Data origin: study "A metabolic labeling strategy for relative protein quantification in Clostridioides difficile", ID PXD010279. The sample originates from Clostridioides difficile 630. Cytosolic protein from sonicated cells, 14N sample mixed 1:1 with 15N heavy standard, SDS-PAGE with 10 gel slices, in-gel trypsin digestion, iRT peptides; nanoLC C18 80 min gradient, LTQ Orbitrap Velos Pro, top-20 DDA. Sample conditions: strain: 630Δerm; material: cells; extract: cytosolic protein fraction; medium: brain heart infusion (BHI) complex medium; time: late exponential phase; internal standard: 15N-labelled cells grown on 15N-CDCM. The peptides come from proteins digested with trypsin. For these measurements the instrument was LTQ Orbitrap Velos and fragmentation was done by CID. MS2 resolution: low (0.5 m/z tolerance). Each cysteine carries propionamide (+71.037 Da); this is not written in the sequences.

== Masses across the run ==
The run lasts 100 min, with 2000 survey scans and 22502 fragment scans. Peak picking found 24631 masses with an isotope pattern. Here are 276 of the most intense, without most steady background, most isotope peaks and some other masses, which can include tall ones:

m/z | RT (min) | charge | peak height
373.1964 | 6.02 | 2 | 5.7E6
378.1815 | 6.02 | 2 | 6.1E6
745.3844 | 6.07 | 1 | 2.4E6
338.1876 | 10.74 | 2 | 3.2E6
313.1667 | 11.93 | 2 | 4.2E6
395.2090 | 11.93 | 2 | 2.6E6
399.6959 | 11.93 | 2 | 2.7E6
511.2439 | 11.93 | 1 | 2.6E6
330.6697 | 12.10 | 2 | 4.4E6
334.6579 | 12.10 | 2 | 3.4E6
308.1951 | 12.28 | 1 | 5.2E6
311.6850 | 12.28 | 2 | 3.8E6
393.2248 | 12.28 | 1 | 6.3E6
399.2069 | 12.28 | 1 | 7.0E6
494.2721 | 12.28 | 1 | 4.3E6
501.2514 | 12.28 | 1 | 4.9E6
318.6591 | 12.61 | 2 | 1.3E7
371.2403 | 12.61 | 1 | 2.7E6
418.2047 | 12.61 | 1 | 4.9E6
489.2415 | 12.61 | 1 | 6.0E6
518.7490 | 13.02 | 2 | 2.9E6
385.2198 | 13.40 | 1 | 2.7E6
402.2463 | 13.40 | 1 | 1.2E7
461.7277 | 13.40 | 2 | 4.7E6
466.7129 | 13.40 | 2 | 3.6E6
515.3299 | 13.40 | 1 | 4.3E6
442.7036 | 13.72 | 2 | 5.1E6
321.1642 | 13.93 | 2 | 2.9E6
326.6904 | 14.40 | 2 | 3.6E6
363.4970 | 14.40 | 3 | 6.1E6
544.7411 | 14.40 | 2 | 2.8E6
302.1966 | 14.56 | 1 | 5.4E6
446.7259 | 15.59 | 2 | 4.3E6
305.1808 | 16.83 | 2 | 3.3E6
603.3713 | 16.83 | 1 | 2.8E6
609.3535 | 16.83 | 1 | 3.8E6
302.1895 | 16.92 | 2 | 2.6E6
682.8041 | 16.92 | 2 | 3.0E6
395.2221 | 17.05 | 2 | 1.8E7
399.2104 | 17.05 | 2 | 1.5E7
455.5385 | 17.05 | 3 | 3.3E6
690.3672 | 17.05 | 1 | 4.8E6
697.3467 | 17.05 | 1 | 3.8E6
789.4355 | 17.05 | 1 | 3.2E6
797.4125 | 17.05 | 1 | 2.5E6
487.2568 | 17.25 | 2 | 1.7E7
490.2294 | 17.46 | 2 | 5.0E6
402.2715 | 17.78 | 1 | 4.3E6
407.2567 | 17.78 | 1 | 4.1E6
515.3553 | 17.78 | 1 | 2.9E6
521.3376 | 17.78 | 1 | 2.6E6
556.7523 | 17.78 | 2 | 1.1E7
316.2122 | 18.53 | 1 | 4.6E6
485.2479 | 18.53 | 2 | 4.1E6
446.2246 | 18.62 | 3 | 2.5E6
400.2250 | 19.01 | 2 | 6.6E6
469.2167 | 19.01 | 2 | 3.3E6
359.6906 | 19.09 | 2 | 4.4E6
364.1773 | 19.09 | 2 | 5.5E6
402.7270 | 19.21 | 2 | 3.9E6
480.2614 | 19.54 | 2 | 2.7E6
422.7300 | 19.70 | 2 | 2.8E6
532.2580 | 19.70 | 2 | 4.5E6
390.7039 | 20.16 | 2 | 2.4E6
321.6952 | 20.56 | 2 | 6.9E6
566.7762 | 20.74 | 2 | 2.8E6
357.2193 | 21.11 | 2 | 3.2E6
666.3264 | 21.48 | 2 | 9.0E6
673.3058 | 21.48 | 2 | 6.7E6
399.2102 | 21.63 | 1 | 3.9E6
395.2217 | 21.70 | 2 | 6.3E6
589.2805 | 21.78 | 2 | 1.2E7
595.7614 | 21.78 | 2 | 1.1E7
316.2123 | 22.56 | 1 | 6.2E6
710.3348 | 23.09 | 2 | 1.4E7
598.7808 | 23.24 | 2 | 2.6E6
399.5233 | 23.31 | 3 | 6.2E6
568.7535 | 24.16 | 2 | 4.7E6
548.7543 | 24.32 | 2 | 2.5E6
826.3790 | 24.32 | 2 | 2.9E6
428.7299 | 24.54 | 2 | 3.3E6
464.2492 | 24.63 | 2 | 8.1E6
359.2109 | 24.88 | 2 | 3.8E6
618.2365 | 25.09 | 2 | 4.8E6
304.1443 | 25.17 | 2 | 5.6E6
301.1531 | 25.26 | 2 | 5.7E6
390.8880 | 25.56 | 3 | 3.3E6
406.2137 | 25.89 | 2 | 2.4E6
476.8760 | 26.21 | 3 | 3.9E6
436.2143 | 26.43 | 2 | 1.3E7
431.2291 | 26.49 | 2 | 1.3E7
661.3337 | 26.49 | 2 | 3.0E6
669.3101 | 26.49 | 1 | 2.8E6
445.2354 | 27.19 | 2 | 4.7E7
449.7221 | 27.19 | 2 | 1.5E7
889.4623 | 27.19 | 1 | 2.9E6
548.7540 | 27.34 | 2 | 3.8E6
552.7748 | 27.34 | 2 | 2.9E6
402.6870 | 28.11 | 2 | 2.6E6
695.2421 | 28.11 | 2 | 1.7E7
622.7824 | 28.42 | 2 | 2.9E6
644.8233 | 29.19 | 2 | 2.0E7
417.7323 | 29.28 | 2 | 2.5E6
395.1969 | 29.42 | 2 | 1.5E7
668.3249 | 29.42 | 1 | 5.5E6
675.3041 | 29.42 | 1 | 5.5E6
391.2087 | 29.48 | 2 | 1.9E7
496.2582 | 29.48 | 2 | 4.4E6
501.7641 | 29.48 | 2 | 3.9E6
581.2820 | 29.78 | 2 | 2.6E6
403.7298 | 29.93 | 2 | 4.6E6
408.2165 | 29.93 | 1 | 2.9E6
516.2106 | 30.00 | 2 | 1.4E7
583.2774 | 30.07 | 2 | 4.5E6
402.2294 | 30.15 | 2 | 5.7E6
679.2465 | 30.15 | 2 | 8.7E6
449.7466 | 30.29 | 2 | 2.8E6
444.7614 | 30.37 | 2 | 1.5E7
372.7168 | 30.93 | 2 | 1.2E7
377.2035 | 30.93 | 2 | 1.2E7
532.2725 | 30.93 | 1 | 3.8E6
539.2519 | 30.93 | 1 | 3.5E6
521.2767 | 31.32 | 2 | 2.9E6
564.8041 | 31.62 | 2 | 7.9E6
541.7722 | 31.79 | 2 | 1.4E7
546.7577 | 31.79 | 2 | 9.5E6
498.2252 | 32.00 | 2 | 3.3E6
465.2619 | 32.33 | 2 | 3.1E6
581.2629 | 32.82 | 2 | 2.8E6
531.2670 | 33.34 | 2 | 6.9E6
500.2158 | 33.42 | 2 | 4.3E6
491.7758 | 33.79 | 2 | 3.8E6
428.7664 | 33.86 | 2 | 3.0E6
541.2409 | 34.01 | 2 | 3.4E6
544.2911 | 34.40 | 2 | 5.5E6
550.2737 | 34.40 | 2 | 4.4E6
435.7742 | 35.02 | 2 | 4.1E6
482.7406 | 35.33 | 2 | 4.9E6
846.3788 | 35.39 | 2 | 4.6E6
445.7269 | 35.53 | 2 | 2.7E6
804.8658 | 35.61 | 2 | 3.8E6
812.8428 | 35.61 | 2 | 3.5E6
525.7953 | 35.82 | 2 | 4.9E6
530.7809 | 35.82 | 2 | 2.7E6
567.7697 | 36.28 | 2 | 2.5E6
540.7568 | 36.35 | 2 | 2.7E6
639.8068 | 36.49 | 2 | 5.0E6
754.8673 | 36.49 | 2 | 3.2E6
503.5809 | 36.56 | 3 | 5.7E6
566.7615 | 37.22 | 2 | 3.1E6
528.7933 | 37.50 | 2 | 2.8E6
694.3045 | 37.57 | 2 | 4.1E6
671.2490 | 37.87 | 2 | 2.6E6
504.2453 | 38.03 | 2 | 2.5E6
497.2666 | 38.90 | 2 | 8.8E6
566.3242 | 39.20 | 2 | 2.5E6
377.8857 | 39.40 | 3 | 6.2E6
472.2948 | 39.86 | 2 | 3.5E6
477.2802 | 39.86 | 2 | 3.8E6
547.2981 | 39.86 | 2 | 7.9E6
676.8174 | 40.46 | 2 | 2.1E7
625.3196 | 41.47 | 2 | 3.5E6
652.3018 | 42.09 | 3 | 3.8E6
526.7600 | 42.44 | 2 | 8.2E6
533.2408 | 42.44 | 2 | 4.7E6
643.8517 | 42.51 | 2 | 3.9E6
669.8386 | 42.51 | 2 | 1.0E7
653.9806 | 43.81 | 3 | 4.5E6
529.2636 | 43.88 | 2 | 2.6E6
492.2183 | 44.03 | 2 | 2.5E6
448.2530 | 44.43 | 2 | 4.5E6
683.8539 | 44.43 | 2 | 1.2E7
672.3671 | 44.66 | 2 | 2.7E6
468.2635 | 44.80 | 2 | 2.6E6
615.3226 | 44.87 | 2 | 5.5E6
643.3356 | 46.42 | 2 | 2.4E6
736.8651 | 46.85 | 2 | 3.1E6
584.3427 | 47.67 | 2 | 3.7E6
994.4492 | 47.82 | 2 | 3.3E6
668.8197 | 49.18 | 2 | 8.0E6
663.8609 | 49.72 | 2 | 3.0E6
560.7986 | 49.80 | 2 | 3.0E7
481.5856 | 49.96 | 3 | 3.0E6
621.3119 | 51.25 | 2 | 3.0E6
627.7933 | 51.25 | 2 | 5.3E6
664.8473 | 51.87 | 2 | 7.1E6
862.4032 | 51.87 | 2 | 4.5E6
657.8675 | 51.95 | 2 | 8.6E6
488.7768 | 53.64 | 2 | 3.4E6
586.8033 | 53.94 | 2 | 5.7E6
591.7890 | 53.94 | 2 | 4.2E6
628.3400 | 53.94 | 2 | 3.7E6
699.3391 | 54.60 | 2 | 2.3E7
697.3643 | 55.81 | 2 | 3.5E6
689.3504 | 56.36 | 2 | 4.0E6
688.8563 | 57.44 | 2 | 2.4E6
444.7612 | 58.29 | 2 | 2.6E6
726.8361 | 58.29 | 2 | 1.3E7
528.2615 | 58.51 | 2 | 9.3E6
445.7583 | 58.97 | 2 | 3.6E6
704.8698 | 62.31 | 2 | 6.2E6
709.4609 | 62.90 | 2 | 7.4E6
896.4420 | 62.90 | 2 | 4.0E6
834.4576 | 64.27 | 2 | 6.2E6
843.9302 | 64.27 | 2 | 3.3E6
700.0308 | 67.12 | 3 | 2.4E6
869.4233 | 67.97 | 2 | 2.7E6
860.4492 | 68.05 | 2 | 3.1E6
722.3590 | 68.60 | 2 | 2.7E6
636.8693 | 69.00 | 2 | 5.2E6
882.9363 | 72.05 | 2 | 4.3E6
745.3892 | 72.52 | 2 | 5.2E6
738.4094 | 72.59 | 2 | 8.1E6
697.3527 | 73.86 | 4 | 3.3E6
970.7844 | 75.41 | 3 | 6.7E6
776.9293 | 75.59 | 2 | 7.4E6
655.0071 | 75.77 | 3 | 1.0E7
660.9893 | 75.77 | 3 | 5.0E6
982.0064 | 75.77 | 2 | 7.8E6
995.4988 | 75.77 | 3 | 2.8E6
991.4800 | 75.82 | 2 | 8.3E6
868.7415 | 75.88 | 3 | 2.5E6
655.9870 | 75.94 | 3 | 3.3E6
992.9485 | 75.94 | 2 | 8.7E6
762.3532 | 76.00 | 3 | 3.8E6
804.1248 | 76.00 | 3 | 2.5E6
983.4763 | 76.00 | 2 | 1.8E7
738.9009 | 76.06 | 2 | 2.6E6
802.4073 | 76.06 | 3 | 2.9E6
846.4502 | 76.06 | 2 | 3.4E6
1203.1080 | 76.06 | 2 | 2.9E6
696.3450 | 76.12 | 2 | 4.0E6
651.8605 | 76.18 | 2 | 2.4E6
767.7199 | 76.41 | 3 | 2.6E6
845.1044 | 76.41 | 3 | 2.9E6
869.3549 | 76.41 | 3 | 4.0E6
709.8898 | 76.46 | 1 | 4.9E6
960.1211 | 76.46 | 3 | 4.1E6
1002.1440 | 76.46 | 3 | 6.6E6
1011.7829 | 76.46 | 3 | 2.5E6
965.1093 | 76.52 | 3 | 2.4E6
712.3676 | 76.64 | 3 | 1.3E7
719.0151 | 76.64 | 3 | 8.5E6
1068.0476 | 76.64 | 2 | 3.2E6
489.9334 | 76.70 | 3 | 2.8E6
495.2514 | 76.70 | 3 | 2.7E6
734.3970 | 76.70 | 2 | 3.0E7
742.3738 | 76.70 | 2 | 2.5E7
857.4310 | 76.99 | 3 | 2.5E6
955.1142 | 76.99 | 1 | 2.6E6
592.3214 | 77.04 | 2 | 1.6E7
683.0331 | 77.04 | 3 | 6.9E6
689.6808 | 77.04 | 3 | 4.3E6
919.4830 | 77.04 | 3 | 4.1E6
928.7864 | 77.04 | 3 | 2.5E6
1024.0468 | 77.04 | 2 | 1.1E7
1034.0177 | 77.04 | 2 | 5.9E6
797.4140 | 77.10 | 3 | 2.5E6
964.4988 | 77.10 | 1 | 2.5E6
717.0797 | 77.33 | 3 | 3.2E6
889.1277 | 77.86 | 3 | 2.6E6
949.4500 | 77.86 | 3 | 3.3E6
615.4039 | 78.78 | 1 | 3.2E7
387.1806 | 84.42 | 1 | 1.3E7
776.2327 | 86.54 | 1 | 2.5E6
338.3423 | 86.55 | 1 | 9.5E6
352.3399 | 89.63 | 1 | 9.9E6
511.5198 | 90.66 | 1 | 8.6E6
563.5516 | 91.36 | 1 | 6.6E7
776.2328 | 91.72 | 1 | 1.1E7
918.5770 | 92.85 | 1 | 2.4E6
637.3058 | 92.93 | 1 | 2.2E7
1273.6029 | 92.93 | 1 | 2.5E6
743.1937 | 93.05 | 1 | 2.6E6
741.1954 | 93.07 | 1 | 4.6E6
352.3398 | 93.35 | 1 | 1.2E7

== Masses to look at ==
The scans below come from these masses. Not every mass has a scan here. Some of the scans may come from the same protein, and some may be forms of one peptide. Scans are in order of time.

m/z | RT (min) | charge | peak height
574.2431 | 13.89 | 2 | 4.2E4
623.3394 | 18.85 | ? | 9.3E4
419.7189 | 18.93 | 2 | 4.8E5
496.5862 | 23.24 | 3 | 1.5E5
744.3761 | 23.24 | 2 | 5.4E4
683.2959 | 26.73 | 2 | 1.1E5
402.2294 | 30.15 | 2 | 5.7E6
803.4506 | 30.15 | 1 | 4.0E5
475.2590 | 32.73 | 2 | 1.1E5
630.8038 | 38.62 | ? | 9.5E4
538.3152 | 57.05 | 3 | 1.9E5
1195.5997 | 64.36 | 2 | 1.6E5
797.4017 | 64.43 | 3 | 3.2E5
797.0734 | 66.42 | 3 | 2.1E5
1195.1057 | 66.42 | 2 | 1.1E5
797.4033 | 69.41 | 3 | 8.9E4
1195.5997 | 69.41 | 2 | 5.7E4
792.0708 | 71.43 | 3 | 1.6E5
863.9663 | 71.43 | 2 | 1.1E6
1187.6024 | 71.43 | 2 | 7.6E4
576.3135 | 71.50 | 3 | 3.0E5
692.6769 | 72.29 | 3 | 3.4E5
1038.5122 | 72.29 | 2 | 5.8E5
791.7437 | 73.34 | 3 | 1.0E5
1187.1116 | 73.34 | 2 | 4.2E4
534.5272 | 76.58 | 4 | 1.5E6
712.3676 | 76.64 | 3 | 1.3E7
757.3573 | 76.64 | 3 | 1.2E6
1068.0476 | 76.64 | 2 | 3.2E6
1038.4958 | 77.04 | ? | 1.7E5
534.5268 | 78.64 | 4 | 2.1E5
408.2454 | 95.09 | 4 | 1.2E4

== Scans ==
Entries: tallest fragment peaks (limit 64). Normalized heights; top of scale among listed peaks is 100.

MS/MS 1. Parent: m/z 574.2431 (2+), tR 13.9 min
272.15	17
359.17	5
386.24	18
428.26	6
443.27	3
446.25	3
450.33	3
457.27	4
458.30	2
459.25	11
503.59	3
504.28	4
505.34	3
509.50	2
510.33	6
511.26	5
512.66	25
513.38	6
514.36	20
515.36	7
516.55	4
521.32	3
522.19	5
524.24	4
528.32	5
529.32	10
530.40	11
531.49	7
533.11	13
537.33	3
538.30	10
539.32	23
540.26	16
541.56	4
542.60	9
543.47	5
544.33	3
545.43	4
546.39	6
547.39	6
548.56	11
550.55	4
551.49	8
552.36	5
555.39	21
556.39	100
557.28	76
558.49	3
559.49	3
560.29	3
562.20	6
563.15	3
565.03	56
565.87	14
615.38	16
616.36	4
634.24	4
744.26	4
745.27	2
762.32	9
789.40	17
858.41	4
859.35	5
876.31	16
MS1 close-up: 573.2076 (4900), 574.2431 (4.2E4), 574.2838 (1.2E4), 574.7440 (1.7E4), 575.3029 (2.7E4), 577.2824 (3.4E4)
Peak annotations:
272.15  y2+ +PR
386.24  y3+ +N
457.27  y4+ +A
514.36  y5+ +G
615.38  y6+ +T
789.40  y7+ +C
459.25  y8++ +Q
359.17  b3+ +DDQ
533.11  b4+ +C
634.24  b5+ +T
762.32  b7+ +GA
876.31  b8+ +N
744.26  b7-H2O+
858.41  b8-H2O+
859.35  b8-NH3+
565.03  parent-H2O++
515.36  y5+ iso1
Best hit: DDQCTGANPR (confidence 99%)
From: Aldehyde-alcohol dehydrogenase (adhE_1, A0AB74Q8D4)

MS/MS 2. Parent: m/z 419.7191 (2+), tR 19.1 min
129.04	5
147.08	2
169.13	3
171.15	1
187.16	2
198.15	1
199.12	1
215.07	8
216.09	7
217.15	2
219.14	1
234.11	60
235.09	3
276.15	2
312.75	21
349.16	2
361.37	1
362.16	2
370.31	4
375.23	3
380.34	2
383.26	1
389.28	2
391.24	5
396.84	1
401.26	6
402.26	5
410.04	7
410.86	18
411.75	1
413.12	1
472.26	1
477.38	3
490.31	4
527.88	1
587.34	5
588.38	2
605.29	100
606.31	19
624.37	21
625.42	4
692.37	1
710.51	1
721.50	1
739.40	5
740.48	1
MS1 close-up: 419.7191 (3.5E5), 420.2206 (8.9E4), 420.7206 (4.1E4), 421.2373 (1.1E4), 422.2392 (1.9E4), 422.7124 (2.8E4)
Peak annotations:
234.11  y2+ +SK
477.38  y4+ +KD
624.37  y5+ +F
312.75  y5++
739.40  y6+ +D
370.31  y6++
215.07  b2+ +VD
490.31  b4+ +FK
605.29  b5+ +D
129.04  y1-H2O+
587.34  b5-H2O+
410.86  parent-H2O++
625.42  y5+ iso1
740.48  y6+ iso1
Best hit: VDFKDSK (confidence 99%)
From: ABC-type transport system, oligopeptide-family solute-binding protein (appA, Q183A6)

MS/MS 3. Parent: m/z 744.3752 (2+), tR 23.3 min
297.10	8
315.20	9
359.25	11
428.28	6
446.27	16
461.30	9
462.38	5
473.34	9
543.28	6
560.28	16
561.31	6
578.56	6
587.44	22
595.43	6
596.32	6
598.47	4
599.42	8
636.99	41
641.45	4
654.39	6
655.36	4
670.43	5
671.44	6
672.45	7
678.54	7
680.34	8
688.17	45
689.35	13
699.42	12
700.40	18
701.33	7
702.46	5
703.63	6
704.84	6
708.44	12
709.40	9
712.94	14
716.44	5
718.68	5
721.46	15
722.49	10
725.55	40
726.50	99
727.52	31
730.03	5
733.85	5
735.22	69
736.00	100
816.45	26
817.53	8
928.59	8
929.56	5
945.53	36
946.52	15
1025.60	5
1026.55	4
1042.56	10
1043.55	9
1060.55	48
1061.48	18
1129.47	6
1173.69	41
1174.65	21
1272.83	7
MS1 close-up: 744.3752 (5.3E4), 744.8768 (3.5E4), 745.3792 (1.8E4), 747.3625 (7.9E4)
Peak annotations:
359.25  y3+ +PSR
446.27  y4+ +S
560.28  y5+ +N
816.45  y7+ +KQ
945.53  y8+ +E
473.34  y8++
1060.55  y9+ +D
1173.69  y10+ +L
587.44  y10++
1272.83  y11+ +V
636.99  y11++
315.20  b3+ +NTV
672.45  b6+ +LDE
928.59  b8+ +KQ
1042.56  b9+ +N
1129.47  b10+ +S
670.43  y6-H2O+
671.44  y6-NH3+
297.10  b3-H2O+
654.39  b6-H2O+
1025.60  b9-NH3+
735.22  parent-H2O++
561.31  y5+ iso1
817.53  y7+ iso1
929.56  b8+ iso1
946.52  y8+ iso1
1061.48  y9+ iso1
1174.65  y10+ iso1
Best hit: NTVLDEKQNSPSR (confidence 99%)
From: ABC-type transport system, oligopeptide-family solute-binding protein (appA, Q183A6)

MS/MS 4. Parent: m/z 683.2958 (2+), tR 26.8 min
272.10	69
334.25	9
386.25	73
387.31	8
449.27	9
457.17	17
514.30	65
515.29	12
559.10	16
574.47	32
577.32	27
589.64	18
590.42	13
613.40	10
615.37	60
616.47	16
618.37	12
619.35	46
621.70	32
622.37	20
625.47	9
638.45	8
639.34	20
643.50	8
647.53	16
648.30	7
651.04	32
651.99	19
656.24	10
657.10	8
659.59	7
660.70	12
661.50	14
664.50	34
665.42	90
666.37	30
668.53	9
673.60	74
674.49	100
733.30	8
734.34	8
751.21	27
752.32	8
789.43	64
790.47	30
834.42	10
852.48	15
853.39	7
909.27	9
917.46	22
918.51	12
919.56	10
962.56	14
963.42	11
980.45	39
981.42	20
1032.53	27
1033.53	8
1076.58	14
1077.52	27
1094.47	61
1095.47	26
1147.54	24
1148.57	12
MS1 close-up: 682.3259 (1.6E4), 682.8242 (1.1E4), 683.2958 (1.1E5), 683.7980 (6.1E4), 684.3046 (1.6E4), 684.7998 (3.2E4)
Against scan 1, the neutral mass is about 218.11 Da heavier. Recurring here: that scan's y2+, y3+, y4+, y5+, y6+ and y7+. Moved by the same mass: that scan's b3+ to 577.32 (b5+ here), b4+ to 751.21 (b6+ here), b5+ to 852.48 (b7+ here), b7+ to 980.45 (b9+ here), b8+ to 1094.47 (b10+ here).
Peak annotations:
272.10  y2+ +PR
386.25  y3+ +N
457.17  y4+ +A
514.30  y5+ +G
615.37  y6+ +T
789.43  y7+ +C
917.46  y8+ +Q
1032.53  y9+ +D
1147.54  y10+ +D
574.47  y10++
334.25  b3+ +AFD
449.27  b4+ +D
577.32  b5+ +Q
751.21  b6+ +C
852.48  b7+ +T
909.27  b8+ +G
980.45  b9+ +A
1094.47  b10+ +N
733.30  b6-H2O+
834.42  b7-H2O+
1077.52  b10-NH3+
674.49  parent-H2O++
387.31  y3+ iso1
515.29  y5+ iso1
616.47  y6+ iso1
752.32  b6+ iso1
790.47  y7+ iso1
853.39  b7+ iso1
918.51  y8+ iso1
981.42  b9+ iso1
1033.53  y9+ iso1
1095.47  b10+ iso1
1148.57  y10+ iso1
Best hit: AFDDQCTGANPR (confidence 99%)
From: Aldehyde-alcohol dehydrogenase (adhE_1, A0AB74Q8D4)

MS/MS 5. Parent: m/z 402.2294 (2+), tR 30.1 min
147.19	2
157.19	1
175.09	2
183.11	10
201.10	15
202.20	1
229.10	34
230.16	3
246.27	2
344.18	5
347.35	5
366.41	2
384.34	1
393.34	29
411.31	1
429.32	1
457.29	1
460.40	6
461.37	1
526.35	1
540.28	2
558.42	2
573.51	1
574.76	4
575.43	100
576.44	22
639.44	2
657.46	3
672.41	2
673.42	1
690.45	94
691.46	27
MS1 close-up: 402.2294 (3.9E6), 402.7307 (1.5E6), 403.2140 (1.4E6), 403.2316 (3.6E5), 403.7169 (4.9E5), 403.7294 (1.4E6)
Peak annotations:
147.19  y1+ +K
246.27  y2+ +V
347.35  y3+ +T
460.40  y4+ +L
575.43  y5+ +D
690.45  y6+ +D
229.10  b2+ +ID
344.18  b3+ +D
457.29  b4+ +L
657.46  b6+ +TV
672.41  y6-H2O+
540.28  b5-H2O+
201.10  a2+
393.34  parent-H2O++
461.37  y4+ iso1
576.44  y5+ iso1
691.46  y6+ iso1
Best hit: IDDLTVK (confidence 99%)
From: ABC-type transport system, oligopeptide-family solute-binding protein (appA, Q183A6)

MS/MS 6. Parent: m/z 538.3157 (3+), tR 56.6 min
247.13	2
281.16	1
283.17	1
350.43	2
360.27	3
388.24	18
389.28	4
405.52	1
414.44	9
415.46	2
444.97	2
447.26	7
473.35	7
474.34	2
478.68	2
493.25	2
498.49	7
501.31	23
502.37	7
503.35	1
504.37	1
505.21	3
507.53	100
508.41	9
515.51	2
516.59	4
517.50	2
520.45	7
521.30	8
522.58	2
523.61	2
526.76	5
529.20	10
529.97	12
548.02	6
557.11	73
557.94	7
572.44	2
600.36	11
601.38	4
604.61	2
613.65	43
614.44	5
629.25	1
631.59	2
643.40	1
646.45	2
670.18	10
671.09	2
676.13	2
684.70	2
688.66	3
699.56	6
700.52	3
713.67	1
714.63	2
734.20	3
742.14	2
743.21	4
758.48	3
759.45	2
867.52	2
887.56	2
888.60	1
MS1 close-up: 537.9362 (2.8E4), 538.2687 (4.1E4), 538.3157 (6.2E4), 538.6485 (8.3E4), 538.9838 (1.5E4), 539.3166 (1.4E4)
Peak annotations:
699.56  y6+
350.43  y6++
414.44  y7++ +K
507.53  y9++ +GE
557.11  y10++ +V
613.65  y11++ +L
670.18  y12++ +L
388.24  b3+ +[Gln->pyro-Glu]-QYL
501.31  b4+ +L
600.36  b5+ +V
734.20  b13++
360.27  a3+
389.28  b3+ iso1
502.37  b4+ iso1
601.38  b5+ iso1
700.52  y6+ iso1
Best hit: [Gln->pyro-Glu]-QYLLVGEKPVKVEK (confidence 99%)
From: ABC-type transport system, oligopeptide-family solute-binding protein (appA, Q183A6)

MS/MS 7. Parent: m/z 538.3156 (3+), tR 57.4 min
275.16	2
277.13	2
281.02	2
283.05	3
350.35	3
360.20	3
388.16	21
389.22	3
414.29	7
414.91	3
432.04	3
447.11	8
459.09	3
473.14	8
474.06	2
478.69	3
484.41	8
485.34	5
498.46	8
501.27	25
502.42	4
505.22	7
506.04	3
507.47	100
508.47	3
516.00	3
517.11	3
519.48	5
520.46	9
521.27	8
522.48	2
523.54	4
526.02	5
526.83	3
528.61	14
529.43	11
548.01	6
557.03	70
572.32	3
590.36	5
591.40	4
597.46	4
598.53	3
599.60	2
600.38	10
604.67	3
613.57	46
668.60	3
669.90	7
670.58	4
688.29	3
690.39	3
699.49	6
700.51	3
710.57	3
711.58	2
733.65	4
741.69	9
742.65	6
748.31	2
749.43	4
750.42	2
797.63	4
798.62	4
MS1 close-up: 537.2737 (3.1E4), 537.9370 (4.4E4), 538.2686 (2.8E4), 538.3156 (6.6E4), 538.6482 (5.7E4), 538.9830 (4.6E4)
Same precursor as scan 6. Shared peaks include that scan's b3+, b4+, b5+, y6+, y9++, y10++ and y11++.
Peak annotations:
699.49  y6+
507.47  y9++ +GEK
557.03  y10++ +V
613.57  y11++ +L
275.16  b2+ +[Gln->pyro-Glu]-QY
388.16  b3+ +L
501.27  b4+ +L
600.38  b5+ +V
389.22  b3+ iso1
502.42  b4+ iso1
700.51  y6+ iso1
Best hit: [Gln->pyro-Glu]-QYLLVGEKPVKVEK (confidence 99%)
From: ABC-type transport system, oligopeptide-family solute-binding protein (appA, Q183A6)

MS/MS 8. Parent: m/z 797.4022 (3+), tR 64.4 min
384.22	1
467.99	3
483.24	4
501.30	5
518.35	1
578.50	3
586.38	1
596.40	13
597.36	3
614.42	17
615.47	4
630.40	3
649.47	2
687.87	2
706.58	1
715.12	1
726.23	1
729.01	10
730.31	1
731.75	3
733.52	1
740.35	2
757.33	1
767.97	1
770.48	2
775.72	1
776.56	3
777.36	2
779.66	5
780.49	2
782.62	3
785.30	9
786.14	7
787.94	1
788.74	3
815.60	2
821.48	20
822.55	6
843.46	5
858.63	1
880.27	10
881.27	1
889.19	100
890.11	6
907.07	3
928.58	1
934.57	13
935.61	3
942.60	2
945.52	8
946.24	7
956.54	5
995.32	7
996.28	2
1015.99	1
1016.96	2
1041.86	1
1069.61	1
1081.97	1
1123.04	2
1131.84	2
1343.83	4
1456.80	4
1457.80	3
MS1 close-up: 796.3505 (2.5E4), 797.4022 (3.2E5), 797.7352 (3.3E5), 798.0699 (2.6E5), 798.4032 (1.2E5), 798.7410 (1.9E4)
Peak annotations:
578.50  y5+
649.47  y6+ +A
821.48  y8+ +N[Deamidated]G
934.57  y9+ +I
467.99  y9++
630.40  y12++ +PDI
889.19  y17++
945.52  y18++ +I
995.32  y19++ +V
501.30  b6+
614.42  b7+ +I
1456.80  b15+
729.01  b15++
785.30  b16++ +I
907.07  b19++ +N[Deamidated]GA
880.27  y17-H2O++
483.24  b6-H2O+
596.40  b7-H2O+
776.56  b16-H2O++
597.36  b7-H2O+ iso1
615.47  b7+ iso1
822.55  y8+ iso1
935.61  y9+ iso1
1457.80  b15+ iso1
Best hit: SGGTVVIPM[Oxidation]ASDPDIIN[Deamidated]GAFANVK (confidence 98%)
From: ABC-type transport system, oligopeptide-family solute-binding protein (appA, Q183A6)

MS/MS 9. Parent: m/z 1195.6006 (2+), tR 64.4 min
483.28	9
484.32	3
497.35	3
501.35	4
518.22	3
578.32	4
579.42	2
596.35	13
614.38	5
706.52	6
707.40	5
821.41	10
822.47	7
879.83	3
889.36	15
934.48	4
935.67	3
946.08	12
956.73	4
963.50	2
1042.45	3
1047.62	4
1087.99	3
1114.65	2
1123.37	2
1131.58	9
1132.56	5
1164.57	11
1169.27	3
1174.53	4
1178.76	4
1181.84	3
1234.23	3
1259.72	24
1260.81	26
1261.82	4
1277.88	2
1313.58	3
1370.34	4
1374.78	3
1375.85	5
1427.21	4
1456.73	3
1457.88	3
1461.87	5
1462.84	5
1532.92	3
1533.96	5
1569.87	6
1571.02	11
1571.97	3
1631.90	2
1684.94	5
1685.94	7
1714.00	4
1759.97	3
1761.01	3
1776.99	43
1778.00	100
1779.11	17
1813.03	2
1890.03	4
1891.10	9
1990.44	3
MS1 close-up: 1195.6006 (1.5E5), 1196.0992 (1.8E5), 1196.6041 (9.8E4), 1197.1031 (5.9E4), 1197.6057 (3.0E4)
Same neutral mass as scan 8, at another charge and at about the same time. Shared peaks include scan 8's b6+, b7+, b15+, y5+, y8+, y9+ and y17++.
Peak annotations:
578.32  y5+
706.52  y7+ +GA
821.41  y8+ +N[Deamidated]
934.48  y9+ +I
1047.62  y10+ +I
1259.72  y12+ +PD
1374.78  y13+ +D
1461.87  y14+ +S
1532.92  y15+ +A
1776.99  y17+ +PM[Oxidation]
889.36  y17++
1890.03  y18+ +I
501.35  b6+
614.38  b7+ +I
1131.58  b12+
1456.73  b15+ +PDI
1569.87  b16+ +I
1684.94  b17+ +N[Deamidated]
1813.03  b19+ +GA
1759.97  y17-NH3+
483.28  b6-H2O+
596.35  b7-H2O+
1714.00  a18+
822.47  y8+ iso1
1132.56  b12+ iso1
1457.88  b15+ iso1
1462.84  y14+ iso1
1761.01  y17-NH3+ iso1
Best hit: SGGTVVIPM[Oxidation]ASDPDIIN[Deamidated]GAFANVK (confidence 98%)
From: ABC-type transport system, oligopeptide-family solute-binding protein (appA, Q183A6)

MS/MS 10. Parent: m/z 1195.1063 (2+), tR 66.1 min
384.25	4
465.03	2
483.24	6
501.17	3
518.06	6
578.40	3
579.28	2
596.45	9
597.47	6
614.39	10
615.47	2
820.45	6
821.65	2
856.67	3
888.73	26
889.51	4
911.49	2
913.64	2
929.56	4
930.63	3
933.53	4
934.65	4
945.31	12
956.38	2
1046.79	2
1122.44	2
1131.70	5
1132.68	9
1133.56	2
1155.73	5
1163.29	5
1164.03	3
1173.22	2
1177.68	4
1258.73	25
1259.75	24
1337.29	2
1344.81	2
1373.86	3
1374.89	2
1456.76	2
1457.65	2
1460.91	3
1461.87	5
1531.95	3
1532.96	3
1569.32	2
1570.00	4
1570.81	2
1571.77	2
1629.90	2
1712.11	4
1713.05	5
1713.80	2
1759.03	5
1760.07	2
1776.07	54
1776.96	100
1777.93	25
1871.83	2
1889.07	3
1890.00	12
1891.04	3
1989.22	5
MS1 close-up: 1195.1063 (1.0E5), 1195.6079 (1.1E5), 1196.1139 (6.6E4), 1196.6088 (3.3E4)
Relative to scan 8, the neutral mass is about 0.99 Da lighter. Recurring here: that scan's b6+, b7+, b15+, y5+, y17++ and y18++.
Peak annotations:
578.40  y5+
820.45  y8+ +NGA
933.53  y9+ +I
1258.73  y12+ +PDI
1373.86  y13+ +D
1460.91  y14+ +S
1531.95  y15+ +A
1776.07  y17+ +PM[Oxidation]
888.73  y17++
1889.07  y18+ +I
945.31  y18++
501.17  b6+
614.39  b7+ +I
929.56  b10+ +PM[Oxidation]A
1131.70  b12+ +SD
1456.76  b15+ +PDI
1570.00  b16+ +I
1759.03  y17-NH3+
384.25  b5-H2O+
483.24  b6-H2O+
596.45  b7-H2O+
911.49  b10-H2O+
615.47  b7+ iso1
821.65  y8+ iso1
1259.75  y12+ iso1
1374.89  y13+ iso1
1532.96  y15+ iso1
1570.81  b16+ iso1
1760.07  y17-NH3+ iso1
Best hit: SGGTVVIPM[Oxidation]ASDPDIINGAFANVK (confidence 90%)
From: ABC-type transport system, oligopeptide-family solute-binding protein (appA, Q183A6)

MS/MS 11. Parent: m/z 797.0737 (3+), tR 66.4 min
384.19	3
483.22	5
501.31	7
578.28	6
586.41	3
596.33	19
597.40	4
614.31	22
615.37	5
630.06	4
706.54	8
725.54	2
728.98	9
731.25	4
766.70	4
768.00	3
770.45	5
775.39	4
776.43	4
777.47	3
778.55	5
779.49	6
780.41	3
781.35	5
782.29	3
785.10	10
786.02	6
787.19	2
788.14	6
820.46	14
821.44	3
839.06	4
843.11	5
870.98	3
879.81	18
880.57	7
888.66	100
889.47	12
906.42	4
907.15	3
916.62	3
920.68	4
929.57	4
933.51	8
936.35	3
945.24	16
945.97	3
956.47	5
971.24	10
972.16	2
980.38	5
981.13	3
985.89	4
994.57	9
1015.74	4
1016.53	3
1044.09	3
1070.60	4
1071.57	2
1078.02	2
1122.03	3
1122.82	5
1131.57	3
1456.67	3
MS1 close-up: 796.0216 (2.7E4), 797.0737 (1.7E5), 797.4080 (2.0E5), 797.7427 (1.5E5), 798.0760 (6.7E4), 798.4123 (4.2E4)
The same neutral mass as scan 10, at another charge and at about the same time. Shared peaks include that scan's b10+, b12+, b15+, y5+, y8+, y9+, y17++ and y18++.
Peak annotations:
578.28  y5+
706.54  y7+ +GA
820.46  y8+ +N
933.51  y9+ +I
630.06  y12++ +PDI
888.66  y17++
945.24  y18++ +I
994.57  y19++ +V
1044.09  y20++ +V
501.31  b6+
614.31  b7+ +I
929.57  b10+ +PM[Oxidation]A
1131.57  b12+ +SD
1456.67  b15+ +PDI
728.98  b15++
870.98  b18++ +ING
906.42  b19++ +A
1122.03  b23++
384.19  b5-H2O+
483.22  b6-H2O+
596.33  b7-H2O+
971.24  b20-H2O++
586.41  a7+
879.81  y17-H2O++ or y17-NH3++
597.40  b7-H2O+ iso1
615.37  b7+ iso1
821.44  y8+ iso1
Best hit: SGGTVVIPM[Oxidation]ASDPDIINGAFANVK (confidence 99%)
From: ABC-type transport system, oligopeptide-family solute-binding protein (appA, Q183A6)

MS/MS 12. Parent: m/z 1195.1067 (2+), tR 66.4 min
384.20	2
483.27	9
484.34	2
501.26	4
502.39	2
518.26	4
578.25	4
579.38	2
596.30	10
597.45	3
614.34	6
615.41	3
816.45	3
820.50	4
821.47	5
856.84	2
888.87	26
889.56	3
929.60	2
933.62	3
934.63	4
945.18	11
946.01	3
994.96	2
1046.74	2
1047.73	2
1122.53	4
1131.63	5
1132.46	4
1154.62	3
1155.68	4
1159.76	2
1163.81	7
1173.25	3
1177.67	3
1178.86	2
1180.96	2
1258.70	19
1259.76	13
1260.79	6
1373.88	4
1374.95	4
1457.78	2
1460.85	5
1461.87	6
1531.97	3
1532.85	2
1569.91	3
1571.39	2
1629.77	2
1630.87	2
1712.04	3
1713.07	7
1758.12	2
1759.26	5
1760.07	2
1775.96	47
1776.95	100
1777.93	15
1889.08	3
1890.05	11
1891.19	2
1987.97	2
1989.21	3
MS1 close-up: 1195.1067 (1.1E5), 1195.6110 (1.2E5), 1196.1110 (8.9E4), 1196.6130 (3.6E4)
The same neutral mass as scan 11, at another charge and at about the same time. The peaks in common include scan 11's b7+, b10+, b12+, y5+, y8+, y9+, y17++ and y18++.
Peak annotations:
578.25  y5+
820.50  y8+ +NGA
933.62  y9+ +I
1046.74  y10+ +I
1258.70  y12+ +PD
1373.88  y13+ +D
1460.85  y14+ +S
1531.97  y15+ +A
1775.96  y17+ +PM[Oxidation]
888.87  y17++
1889.08  y18+ +I
945.18  y18++
501.26  b6+
614.34  b7+ +I
929.60  b10+ +PM[Oxidation]A
1131.63  b12+ +SD
1569.91  b16+
384.20  b5-H2O+
483.27  b6-H2O+
596.30  b7-H2O+
484.34  b6-H2O+ iso1
579.38  y5+ iso1
597.45  b7-H2O+ iso1
615.41  b7+ iso1
1047.73  y10+ iso1
1132.46  b12+ iso1
1259.76  y12+ iso1
1374.95  y13+ iso1
1532.85  y15+ iso1
Best hit: SGGTVVIPM[Oxidation]ASDPDIINGAFANVK (confidence 90%)
From: ABC-type transport system, oligopeptide-family solute-binding protein (appA, Q183A6)

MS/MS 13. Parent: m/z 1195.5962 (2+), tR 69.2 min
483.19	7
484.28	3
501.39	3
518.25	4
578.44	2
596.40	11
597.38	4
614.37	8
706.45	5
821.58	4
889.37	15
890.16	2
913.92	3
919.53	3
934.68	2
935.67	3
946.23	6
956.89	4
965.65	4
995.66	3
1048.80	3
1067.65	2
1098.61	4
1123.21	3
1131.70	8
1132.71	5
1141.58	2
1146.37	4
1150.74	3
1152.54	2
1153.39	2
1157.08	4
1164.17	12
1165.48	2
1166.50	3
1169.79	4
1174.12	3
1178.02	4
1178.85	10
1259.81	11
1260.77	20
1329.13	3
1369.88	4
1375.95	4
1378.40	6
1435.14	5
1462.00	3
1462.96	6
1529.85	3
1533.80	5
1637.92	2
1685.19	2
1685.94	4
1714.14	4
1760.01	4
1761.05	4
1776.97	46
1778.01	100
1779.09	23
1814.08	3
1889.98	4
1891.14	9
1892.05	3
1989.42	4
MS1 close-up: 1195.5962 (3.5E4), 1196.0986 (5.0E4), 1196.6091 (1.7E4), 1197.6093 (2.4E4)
Same neutral mass as scan 8, in a different charge state, but 5 min later. The peaks in common include that scan's b6+, b7+, y5+, y8+, y9+ and y17++.
Peak annotations:
578.44  y5+
706.45  y7+ +GA
821.58  y8+ +N[Deamidated]
934.68  y9+ +I
1259.81  y12+ +PDI
1776.97  y17+
889.37  y17++
1889.98  y18+ +I
501.39  b6+
614.37  b7+ +I
1131.70  b12+
1760.01  y17-NH3+
596.40  b7-H2O+
1132.71  b12+ iso1
1761.05  y17-NH3+ iso1
Best hit: SGGTVVIPM[Oxidation]ASDPDIIN[Deamidated]GAFANVK (confidence 90%)
From: ABC-type transport system, oligopeptide-family solute-binding protein (appA, Q183A6)

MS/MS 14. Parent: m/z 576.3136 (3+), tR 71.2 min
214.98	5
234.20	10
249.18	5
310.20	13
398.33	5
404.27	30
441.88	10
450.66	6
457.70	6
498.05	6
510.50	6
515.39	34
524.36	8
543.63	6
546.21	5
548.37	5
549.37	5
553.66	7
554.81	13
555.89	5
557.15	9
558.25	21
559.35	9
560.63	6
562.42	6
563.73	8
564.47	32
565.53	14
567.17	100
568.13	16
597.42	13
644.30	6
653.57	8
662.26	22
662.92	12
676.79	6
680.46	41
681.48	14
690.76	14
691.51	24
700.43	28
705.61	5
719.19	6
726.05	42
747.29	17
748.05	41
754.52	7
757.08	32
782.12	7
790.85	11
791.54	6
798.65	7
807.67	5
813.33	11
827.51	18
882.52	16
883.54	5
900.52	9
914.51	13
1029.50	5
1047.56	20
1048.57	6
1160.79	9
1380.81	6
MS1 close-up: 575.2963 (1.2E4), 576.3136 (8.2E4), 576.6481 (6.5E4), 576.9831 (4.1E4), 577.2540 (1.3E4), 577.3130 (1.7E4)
Peak annotations:
234.20  y2+ +SK
404.27  y4+ +GI
567.17  y5+ +Y
680.46  y6+ +L
827.51  y7+ +F
914.51  y8+ +S
457.70  y8++
700.43  y13++
757.08  y14++ +L
807.67  y15++ +T
597.42  b6+
813.33  b8+ +SE
900.52  b9+ +S
1047.56  b10+ +F
524.36  b10++
1160.79  b11+ +L
1380.81  b13+ +YG
690.76  b13++
747.29  b14++ +I
790.85  b15++ +S
310.20  b3-H2O+
398.33  b8-H2O++
882.52  b9-H2O+
441.88  b9-H2O++
1029.50  b10-H2O+
515.39  b10-H2O++
653.57  b12-H2O++
782.12  b15-H2O++
662.26  b12++ or y6-H2O+
568.13  y5+ iso1
681.48  y6+ iso1
883.54  b9-H2O+ iso1
1048.57  b10+ iso1
Best hit: ITLPTASESFLYGISK (confidence 99%)
From: ABC-type transport system, oligopeptide-family solute-binding protein (appA, Q183A6)

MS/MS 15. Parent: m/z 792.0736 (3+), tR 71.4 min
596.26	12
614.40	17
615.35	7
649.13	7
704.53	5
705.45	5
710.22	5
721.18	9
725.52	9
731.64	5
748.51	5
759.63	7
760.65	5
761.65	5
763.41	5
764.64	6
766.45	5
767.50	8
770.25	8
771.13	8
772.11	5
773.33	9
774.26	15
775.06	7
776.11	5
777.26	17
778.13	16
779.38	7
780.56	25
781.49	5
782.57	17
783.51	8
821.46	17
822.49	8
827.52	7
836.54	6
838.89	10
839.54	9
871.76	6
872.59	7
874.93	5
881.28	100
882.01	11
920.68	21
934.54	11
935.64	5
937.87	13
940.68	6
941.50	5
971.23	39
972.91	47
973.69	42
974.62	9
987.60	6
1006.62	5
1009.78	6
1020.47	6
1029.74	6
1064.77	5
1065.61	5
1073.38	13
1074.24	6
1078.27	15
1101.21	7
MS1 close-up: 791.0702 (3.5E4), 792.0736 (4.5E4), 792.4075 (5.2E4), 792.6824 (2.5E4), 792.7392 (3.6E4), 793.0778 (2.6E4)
Peak annotations:
821.46  y8+
934.54  y9+ +I
881.28  y17++
937.87  y18++ +I
614.40  b7+
721.18  b15++
972.91  b20++
1078.27  y21-H2O++
615.35  b7+ iso1
822.49  y8+ iso1
935.64  y9+ iso1
Best hit: SGGTVVIPMASDPDIIN[Deamidated]GAFANVK (confidence 30%); or something unlisted (confidence 70%)
From: ABC-type transport system, oligopeptide-family solute-binding protein (appA, Q183A6), if the peptide is right

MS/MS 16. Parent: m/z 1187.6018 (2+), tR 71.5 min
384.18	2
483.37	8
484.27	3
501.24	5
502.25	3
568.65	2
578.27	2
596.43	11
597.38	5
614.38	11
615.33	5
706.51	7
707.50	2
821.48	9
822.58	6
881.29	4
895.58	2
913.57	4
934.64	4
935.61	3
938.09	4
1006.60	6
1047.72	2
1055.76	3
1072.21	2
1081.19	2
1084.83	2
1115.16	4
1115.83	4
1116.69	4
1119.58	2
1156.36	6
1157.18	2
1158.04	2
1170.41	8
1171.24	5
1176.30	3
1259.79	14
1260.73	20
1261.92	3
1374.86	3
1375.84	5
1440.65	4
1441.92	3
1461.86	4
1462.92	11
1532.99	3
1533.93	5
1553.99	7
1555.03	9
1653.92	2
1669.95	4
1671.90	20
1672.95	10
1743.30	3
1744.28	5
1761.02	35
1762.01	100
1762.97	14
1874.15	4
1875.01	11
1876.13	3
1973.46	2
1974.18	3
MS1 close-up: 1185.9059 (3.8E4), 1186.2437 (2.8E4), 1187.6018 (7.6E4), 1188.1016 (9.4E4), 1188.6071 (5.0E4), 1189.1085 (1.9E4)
Against scan 13, this peptide measures about 15.99 Da lighter. Recurring here: that scan's b6+, b7+, y7+, y8+, y9+ and y12+. Moved by the same mass: scan 13's y17+ to 1761.02, y18+ to 1874.15.
Peak annotations:
706.51  y7+
821.48  y8+ +N[Deamidated]
934.64  y9+ +I
1047.72  y10+ +I
1259.79  y12+ +PD
1374.86  y13+ +D
1461.86  y14+ +S
1532.99  y15+ +A
1761.02  y17+ +PM
1874.15  y18+ +I
501.24  b6+
614.38  b7+ +I
913.57  b10+ +PMA
1553.99  b16+
384.18  b5-H2O+
483.37  b6-H2O+
596.43  b7-H2O+
895.58  b10-H2O+
484.27  b6-H2O+ iso1
597.38  b7-H2O+ iso1
615.33  b7+ iso1
707.50  y7+ iso1
Best hit: SGGTVVIPMASDPDIIN[Deamidated]GAFANVK (confidence 95%)
From: ABC-type transport system, oligopeptide-family solute-binding protein (appA, Q183A6)

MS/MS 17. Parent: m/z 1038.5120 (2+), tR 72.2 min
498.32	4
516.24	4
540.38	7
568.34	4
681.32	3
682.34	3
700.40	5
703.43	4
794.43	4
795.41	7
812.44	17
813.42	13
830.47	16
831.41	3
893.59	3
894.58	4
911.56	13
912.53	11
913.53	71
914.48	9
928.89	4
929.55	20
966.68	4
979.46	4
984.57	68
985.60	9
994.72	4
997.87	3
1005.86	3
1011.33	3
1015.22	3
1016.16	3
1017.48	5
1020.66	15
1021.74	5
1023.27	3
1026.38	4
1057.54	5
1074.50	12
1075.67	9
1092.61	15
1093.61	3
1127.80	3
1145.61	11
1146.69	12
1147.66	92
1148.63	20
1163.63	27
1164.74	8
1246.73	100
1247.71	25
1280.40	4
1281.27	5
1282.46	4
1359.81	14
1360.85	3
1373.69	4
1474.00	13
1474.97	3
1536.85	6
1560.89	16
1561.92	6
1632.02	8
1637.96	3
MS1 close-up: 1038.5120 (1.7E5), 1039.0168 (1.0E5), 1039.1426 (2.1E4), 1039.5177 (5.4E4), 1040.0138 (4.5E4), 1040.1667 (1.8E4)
Peak annotations:
540.38  y4+
703.43  y5+ +Y
913.53  y7+ +PL
984.57  y8+ +A
1147.66  y9+ +Y
1246.73  y10+ +V
1359.81  y11+ +I
1474.00  y12+ +N
1560.89  y13+ +S
1632.02  y14+ +A
516.24  b5+
830.47  b8+ +SNI
929.55  b9+ +V
1092.61  b10+ +Y
1163.63  b11+ +A
1373.69  b13+ +PL
1536.85  b14+ +Y
1637.96  b15+ +T
498.32  b5-H2O+
700.40  b7-NH3+
812.44  b8-H2O+
911.56  b9-H2O+
1074.50  b10-H2O+
1145.61  b11-H2O+
1146.69  b11-NH3+
831.41  b8+ iso1
914.48  y7+ iso1
985.60  y8+ iso1
1075.67  b10-H2O+ iso1
1093.61  b10+ iso1
1148.63  y9+ iso1
1164.74  b11+ iso1
1247.71  y10+ iso1
1360.85  y11+ iso1
1474.97  y12+ iso1
1561.92  y13+ iso1
Best hit: EDSLASNIVYAPLYTYEK (confidence 99%)
From: ABC-type transport system, oligopeptide-family solute-binding protein (appA, Q183A6)

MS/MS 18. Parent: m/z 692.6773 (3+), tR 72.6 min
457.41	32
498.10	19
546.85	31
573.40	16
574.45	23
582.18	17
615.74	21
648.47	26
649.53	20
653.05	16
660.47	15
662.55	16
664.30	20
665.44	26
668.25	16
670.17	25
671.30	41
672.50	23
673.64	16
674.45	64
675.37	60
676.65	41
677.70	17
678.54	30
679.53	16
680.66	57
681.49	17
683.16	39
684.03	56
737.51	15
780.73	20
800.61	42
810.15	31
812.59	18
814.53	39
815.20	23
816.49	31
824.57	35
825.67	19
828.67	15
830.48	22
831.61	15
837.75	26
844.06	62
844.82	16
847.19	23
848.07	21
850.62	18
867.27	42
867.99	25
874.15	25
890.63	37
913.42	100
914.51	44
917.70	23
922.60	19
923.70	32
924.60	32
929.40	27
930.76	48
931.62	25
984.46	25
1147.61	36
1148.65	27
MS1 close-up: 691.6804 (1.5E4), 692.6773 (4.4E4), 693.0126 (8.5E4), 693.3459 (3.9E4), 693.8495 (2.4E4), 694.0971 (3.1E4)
The same neutral mass as scan 17, in a different charge state and at about the same time. Recurring here: that scan's b8+, b9+, y7+, y8+ and y9+.
Peak annotations:
913.42  y7+
457.41  y7++
984.46  y8+ +A
1147.61  y9+ +Y
574.45  y9++
680.66  y11++ +IV
737.51  y12++ +N
830.48  b8+
929.40  b9+ +V
546.85  b10++ +Y
582.18  b11++ +A
573.40  b11-H2O++
678.54  b13-H2O++
816.49  y6+ or y14++
914.51  y7+ iso1
1148.65  y9+ iso1
Best hit: EDSLASNIVYAPLYTYEK (confidence 90%)
From: ABC-type transport system, oligopeptide-family solute-binding protein (appA, Q183A6)

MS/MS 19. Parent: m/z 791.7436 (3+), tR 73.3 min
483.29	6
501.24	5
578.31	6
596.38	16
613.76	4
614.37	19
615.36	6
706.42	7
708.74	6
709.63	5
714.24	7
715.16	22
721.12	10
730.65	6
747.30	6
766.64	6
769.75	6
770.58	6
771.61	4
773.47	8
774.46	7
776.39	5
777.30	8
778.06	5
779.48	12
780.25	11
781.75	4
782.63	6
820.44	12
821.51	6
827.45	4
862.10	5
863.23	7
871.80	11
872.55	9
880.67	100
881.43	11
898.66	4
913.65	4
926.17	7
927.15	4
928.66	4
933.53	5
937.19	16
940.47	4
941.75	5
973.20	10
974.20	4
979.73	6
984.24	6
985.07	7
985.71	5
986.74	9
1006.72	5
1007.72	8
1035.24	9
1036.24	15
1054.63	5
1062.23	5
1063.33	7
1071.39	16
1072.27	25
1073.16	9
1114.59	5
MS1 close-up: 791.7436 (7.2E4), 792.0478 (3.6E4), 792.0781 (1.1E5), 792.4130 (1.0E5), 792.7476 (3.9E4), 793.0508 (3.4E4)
Against scan 16, the neutral mass is about 0.98 Da lighter. Recurring here: that scan's b6+, b7+ and y7+.
Peak annotations:
578.31  y5+
706.42  y7+ +GA
820.44  y8+ +N
933.53  y9+ +I
880.67  y17++
937.19  y18++ +I
986.74  y19++ +V
1036.24  y20++ +V
501.24  b6+
614.37  b7+ +I
721.12  b15++
483.29  b6-H2O+
596.38  b7-H2O+
615.36  b7+ iso1
821.51  y8+ iso1
Best hit: SGGTVVIPMASDPDIINGAFANVK (confidence 90%)
From: ABC-type transport system, oligopeptide-family solute-binding protein (appA, Q183A6)

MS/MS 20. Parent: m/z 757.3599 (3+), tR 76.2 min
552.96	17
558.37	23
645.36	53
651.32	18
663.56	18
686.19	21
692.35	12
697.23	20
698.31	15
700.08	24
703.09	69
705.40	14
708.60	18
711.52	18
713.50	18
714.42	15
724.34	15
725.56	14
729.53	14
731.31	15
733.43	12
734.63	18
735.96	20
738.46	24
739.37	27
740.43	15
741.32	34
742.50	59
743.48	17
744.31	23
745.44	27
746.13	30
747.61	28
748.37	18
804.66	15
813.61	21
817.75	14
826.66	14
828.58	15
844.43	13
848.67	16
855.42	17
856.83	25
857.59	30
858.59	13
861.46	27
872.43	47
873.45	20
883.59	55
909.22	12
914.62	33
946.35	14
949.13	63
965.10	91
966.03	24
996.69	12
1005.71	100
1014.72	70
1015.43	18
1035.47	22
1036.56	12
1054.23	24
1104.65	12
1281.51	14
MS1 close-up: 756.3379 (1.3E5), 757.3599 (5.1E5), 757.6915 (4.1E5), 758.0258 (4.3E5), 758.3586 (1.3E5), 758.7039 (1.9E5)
Peak annotations:
558.37  y4+
645.36  y5+ +S
872.43  y7+ +LN
1035.47  y8+ +Y
1281.51  y10+ +DM
705.40  y11++ +K
826.66  y13++ +EI
883.59  y14++ +N
949.13  y15++ +M
1005.71  y16++ +L
1054.23  y17++ +P
703.09  y17+++
861.46  b7+
1104.65  b9+ +KD
552.96  b9++
700.08  b11++ +MY
813.61  b13++ +LN
741.32  y6-H2O+
855.42  y7-NH3+
731.31  b6-NH3+
844.43  b7-NH3+
873.45  y7+ iso1
1036.56  y8+ iso1
Best hit: YPLMNEIKDMYLNSYYGR (confidence 99%)
From: Aldehyde-alcohol dehydrogenase (adhE_1, A0AB74Q8D4)

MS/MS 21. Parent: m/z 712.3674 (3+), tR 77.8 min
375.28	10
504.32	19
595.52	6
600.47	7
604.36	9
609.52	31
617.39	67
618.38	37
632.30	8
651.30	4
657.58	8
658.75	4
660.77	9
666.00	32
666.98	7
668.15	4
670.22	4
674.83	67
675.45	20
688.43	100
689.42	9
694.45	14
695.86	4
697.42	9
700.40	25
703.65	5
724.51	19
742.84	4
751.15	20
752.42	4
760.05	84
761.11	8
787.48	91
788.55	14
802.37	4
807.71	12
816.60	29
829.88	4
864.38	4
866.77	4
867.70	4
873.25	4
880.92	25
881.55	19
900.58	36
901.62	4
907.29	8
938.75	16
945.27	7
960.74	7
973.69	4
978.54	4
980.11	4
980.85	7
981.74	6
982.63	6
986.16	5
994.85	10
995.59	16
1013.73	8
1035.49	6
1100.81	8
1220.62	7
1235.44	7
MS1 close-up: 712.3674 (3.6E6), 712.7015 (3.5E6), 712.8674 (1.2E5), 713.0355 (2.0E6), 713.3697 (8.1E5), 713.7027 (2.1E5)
Peak annotations:
375.28  y3+ +DLK
504.32  y4+ +E
617.39  y5+ +I
688.43  y6+ +A
787.48  y7+ +V
900.58  y8+ +L
1013.73  y9+ +L
1100.81  y10+ +S
752.42  y13++ +KFQ
982.63  y17++
632.30  b6+
907.29  b8+ +KF
1035.49  b9+ +Q
1235.44  b11+ +SL
674.83  b12++ +L
724.51  b13++ +V
760.05  b14++ +A
816.60  b15++ +I
880.92  b16++ +E
938.75  b17++ +D
994.85  b18++ +L
609.52  b11-H2O++
666.00  b12-H2O++
751.15  b14-H2O++
689.42  y6+ iso1
788.55  y7+ iso1
901.62  y8+ iso1
Best hit: GNSDEEKFQSLLVAIEDLK (confidence 99%)
From: Aldehyde-alcohol dehydrogenase (adhE_1, A0AB74Q8D4)

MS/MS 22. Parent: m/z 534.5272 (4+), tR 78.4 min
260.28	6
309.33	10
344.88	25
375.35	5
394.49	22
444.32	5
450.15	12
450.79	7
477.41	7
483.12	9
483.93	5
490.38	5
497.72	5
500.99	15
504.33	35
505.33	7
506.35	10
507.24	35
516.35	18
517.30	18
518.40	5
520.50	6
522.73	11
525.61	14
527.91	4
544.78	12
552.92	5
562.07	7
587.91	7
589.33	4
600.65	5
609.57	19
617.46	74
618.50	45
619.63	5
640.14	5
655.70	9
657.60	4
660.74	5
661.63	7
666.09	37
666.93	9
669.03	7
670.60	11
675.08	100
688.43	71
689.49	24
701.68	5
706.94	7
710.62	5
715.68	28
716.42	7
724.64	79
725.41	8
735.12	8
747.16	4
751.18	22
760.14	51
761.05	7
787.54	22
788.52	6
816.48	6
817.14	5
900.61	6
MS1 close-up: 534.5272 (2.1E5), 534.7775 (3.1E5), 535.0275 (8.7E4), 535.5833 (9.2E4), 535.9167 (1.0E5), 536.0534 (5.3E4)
Same neutral mass as scan 21, in a different charge state. Shared peaks include that scan's b14++, b15++, y3+, y4+, y5+, y6+, y7+ and y8+.
Peak annotations:
260.28  y2+ +LK
375.35  y3+ +D
504.33  y4+ +E
617.46  y5+ +I
309.33  y5++
688.43  y6+ +A
344.88  y6++
787.54  y7+ +V
394.49  y7++
900.61  y8+ +L
450.79  y8++
507.24  y9++ +L
655.70  y17+++
675.08  b12++
724.64  b13++ +V
760.14  b14++ +A
816.48  b15++ +I
609.57  b11-H2O++
666.09  b12-H2O++
505.33  y4+ iso1
689.49  y6+ iso1
788.52  y7+ iso1
Best hit: GNSDEEKFQSLLVAIEDLK (confidence 99%)
From: Aldehyde-alcohol dehydrogenase (adhE_1, A0AB74Q8D4)

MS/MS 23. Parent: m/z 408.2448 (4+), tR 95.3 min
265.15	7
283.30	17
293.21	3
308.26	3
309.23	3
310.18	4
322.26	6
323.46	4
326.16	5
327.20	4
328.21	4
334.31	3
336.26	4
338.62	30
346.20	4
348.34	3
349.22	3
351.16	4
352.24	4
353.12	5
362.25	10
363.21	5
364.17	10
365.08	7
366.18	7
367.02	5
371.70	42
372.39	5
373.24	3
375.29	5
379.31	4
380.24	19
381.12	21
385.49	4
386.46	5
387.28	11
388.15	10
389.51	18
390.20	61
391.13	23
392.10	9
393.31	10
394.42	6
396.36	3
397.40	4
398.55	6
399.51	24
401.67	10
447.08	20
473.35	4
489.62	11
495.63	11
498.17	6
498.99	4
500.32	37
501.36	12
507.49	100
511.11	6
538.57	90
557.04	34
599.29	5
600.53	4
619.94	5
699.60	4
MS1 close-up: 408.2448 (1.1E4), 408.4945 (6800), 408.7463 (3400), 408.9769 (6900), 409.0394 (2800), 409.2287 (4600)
Peak annotations:
375.29  y3+ +VEK
507.49  y9++
557.04  y10++ +V
371.70  y10+++
447.08  y12+++ +LL
387.28  b3-H2O+
500.32  b4-H2O+
393.31  b7-H2O++
501.36  b4-H2O+ iso1
Best hit: QYLLVGEKPVKVEK (confidence 90%)
From: ABC-type transport system, oligopeptide-family solute-binding protein (appA, Q183A6)

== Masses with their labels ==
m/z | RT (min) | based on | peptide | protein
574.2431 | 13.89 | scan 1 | DDQCTGANPR | Aldehyde-alcohol dehydrogenase (A0AB74Q8D4)
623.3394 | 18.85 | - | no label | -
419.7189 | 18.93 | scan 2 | VDFKDSK | appA
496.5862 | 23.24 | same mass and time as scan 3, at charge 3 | NTVLDEKQNSPSR | appA
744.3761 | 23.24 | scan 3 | NTVLDEKQNSPSR | appA
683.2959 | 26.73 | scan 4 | AFDDQCTGANPR | Aldehyde-alcohol dehydrogenase (A0AB74Q8D4)
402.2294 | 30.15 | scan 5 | IDDLTVK | appA
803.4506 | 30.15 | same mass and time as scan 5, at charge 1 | IDDLTVK | appA
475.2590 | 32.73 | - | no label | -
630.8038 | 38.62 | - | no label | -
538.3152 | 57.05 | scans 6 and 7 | [Gln->pyro-Glu]-QYLLVGEKPVKVEK | appA
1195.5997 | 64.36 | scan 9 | SGGTVVIPM[Oxidation]ASDPDIIN[Deamidated]GAFANVK | appA
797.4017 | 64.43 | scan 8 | SGGTVVIPM[Oxidation]ASDPDIIN[Deamidated]GAFANVK | appA
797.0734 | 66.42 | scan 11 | SGGTVVIPM[Oxidation]ASDPDIINGAFANVK | appA
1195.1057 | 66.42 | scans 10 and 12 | SGGTVVIPM[Oxidation]ASDPDIINGAFANVK | appA
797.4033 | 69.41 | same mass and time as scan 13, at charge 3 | SGGTVVIPM[Oxidation]ASDPDIIN[Deamidated]GAFANVK | appA
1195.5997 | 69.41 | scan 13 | SGGTVVIPM[Oxidation]ASDPDIIN[Deamidated]GAFANVK | appA
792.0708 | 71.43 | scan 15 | SGGTVVIPMASDPDIIN[Deamidated]GAFANVK (only a guess) | appA, if the peptide is right
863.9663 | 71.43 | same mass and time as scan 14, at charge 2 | ITLPTASESFLYGISK | appA
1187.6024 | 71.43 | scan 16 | SGGTVVIPMASDPDIIN[Deamidated]GAFANVK | appA
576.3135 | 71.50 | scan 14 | ITLPTASESFLYGISK | appA
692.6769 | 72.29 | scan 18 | EDSLASNIVYAPLYTYEK | appA
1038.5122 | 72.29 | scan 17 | EDSLASNIVYAPLYTYEK | appA
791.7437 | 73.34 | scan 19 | SGGTVVIPMASDPDIINGAFANVK | appA
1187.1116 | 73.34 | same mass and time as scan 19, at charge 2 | SGGTVVIPMASDPDIINGAFANVK | appA
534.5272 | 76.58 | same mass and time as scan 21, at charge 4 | GNSDEEKFQSLLVAIEDLK | Aldehyde-alcohol dehydrogenase (A0AB74Q8D4)
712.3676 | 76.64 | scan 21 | GNSDEEKFQSLLVAIEDLK | Aldehyde-alcohol dehydrogenase (A0AB74Q8D4)
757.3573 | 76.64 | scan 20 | YPLMNEIKDMYLNSYYGR | Aldehyde-alcohol dehydrogenase (A0AB74Q8D4)
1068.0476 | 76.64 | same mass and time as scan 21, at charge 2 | GNSDEEKFQSLLVAIEDLK | Aldehyde-alcohol dehydrogenase (A0AB74Q8D4)
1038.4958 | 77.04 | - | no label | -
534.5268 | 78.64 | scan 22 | GNSDEEKFQSLLVAIEDLK | Aldehyde-alcohol dehydrogenase (A0AB74Q8D4)
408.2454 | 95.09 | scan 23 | QYLLVGEKPVKVEK | appA

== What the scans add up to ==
- Scans 1, 4, 20, 21 and 22: 4 peptides of Aldehyde-alcohol dehydrogenase (adhE_1, A0AB74Q8D4). These scans cover residues 807-825 and 855-884 of its 884 residues.
- Scans 2, 3, 5, 6, 7, 8, 9, 10, 11, 12, 13, 14, 16, 17, 18, 19 and 23: 7 peptides of ABC-type transport system, oligopeptide-family solute-binding protein (appA, Q183A6). These scans cover residues 35-76, 87-93 and 121-170 of its 519 residues. Scan 15 may belong here too.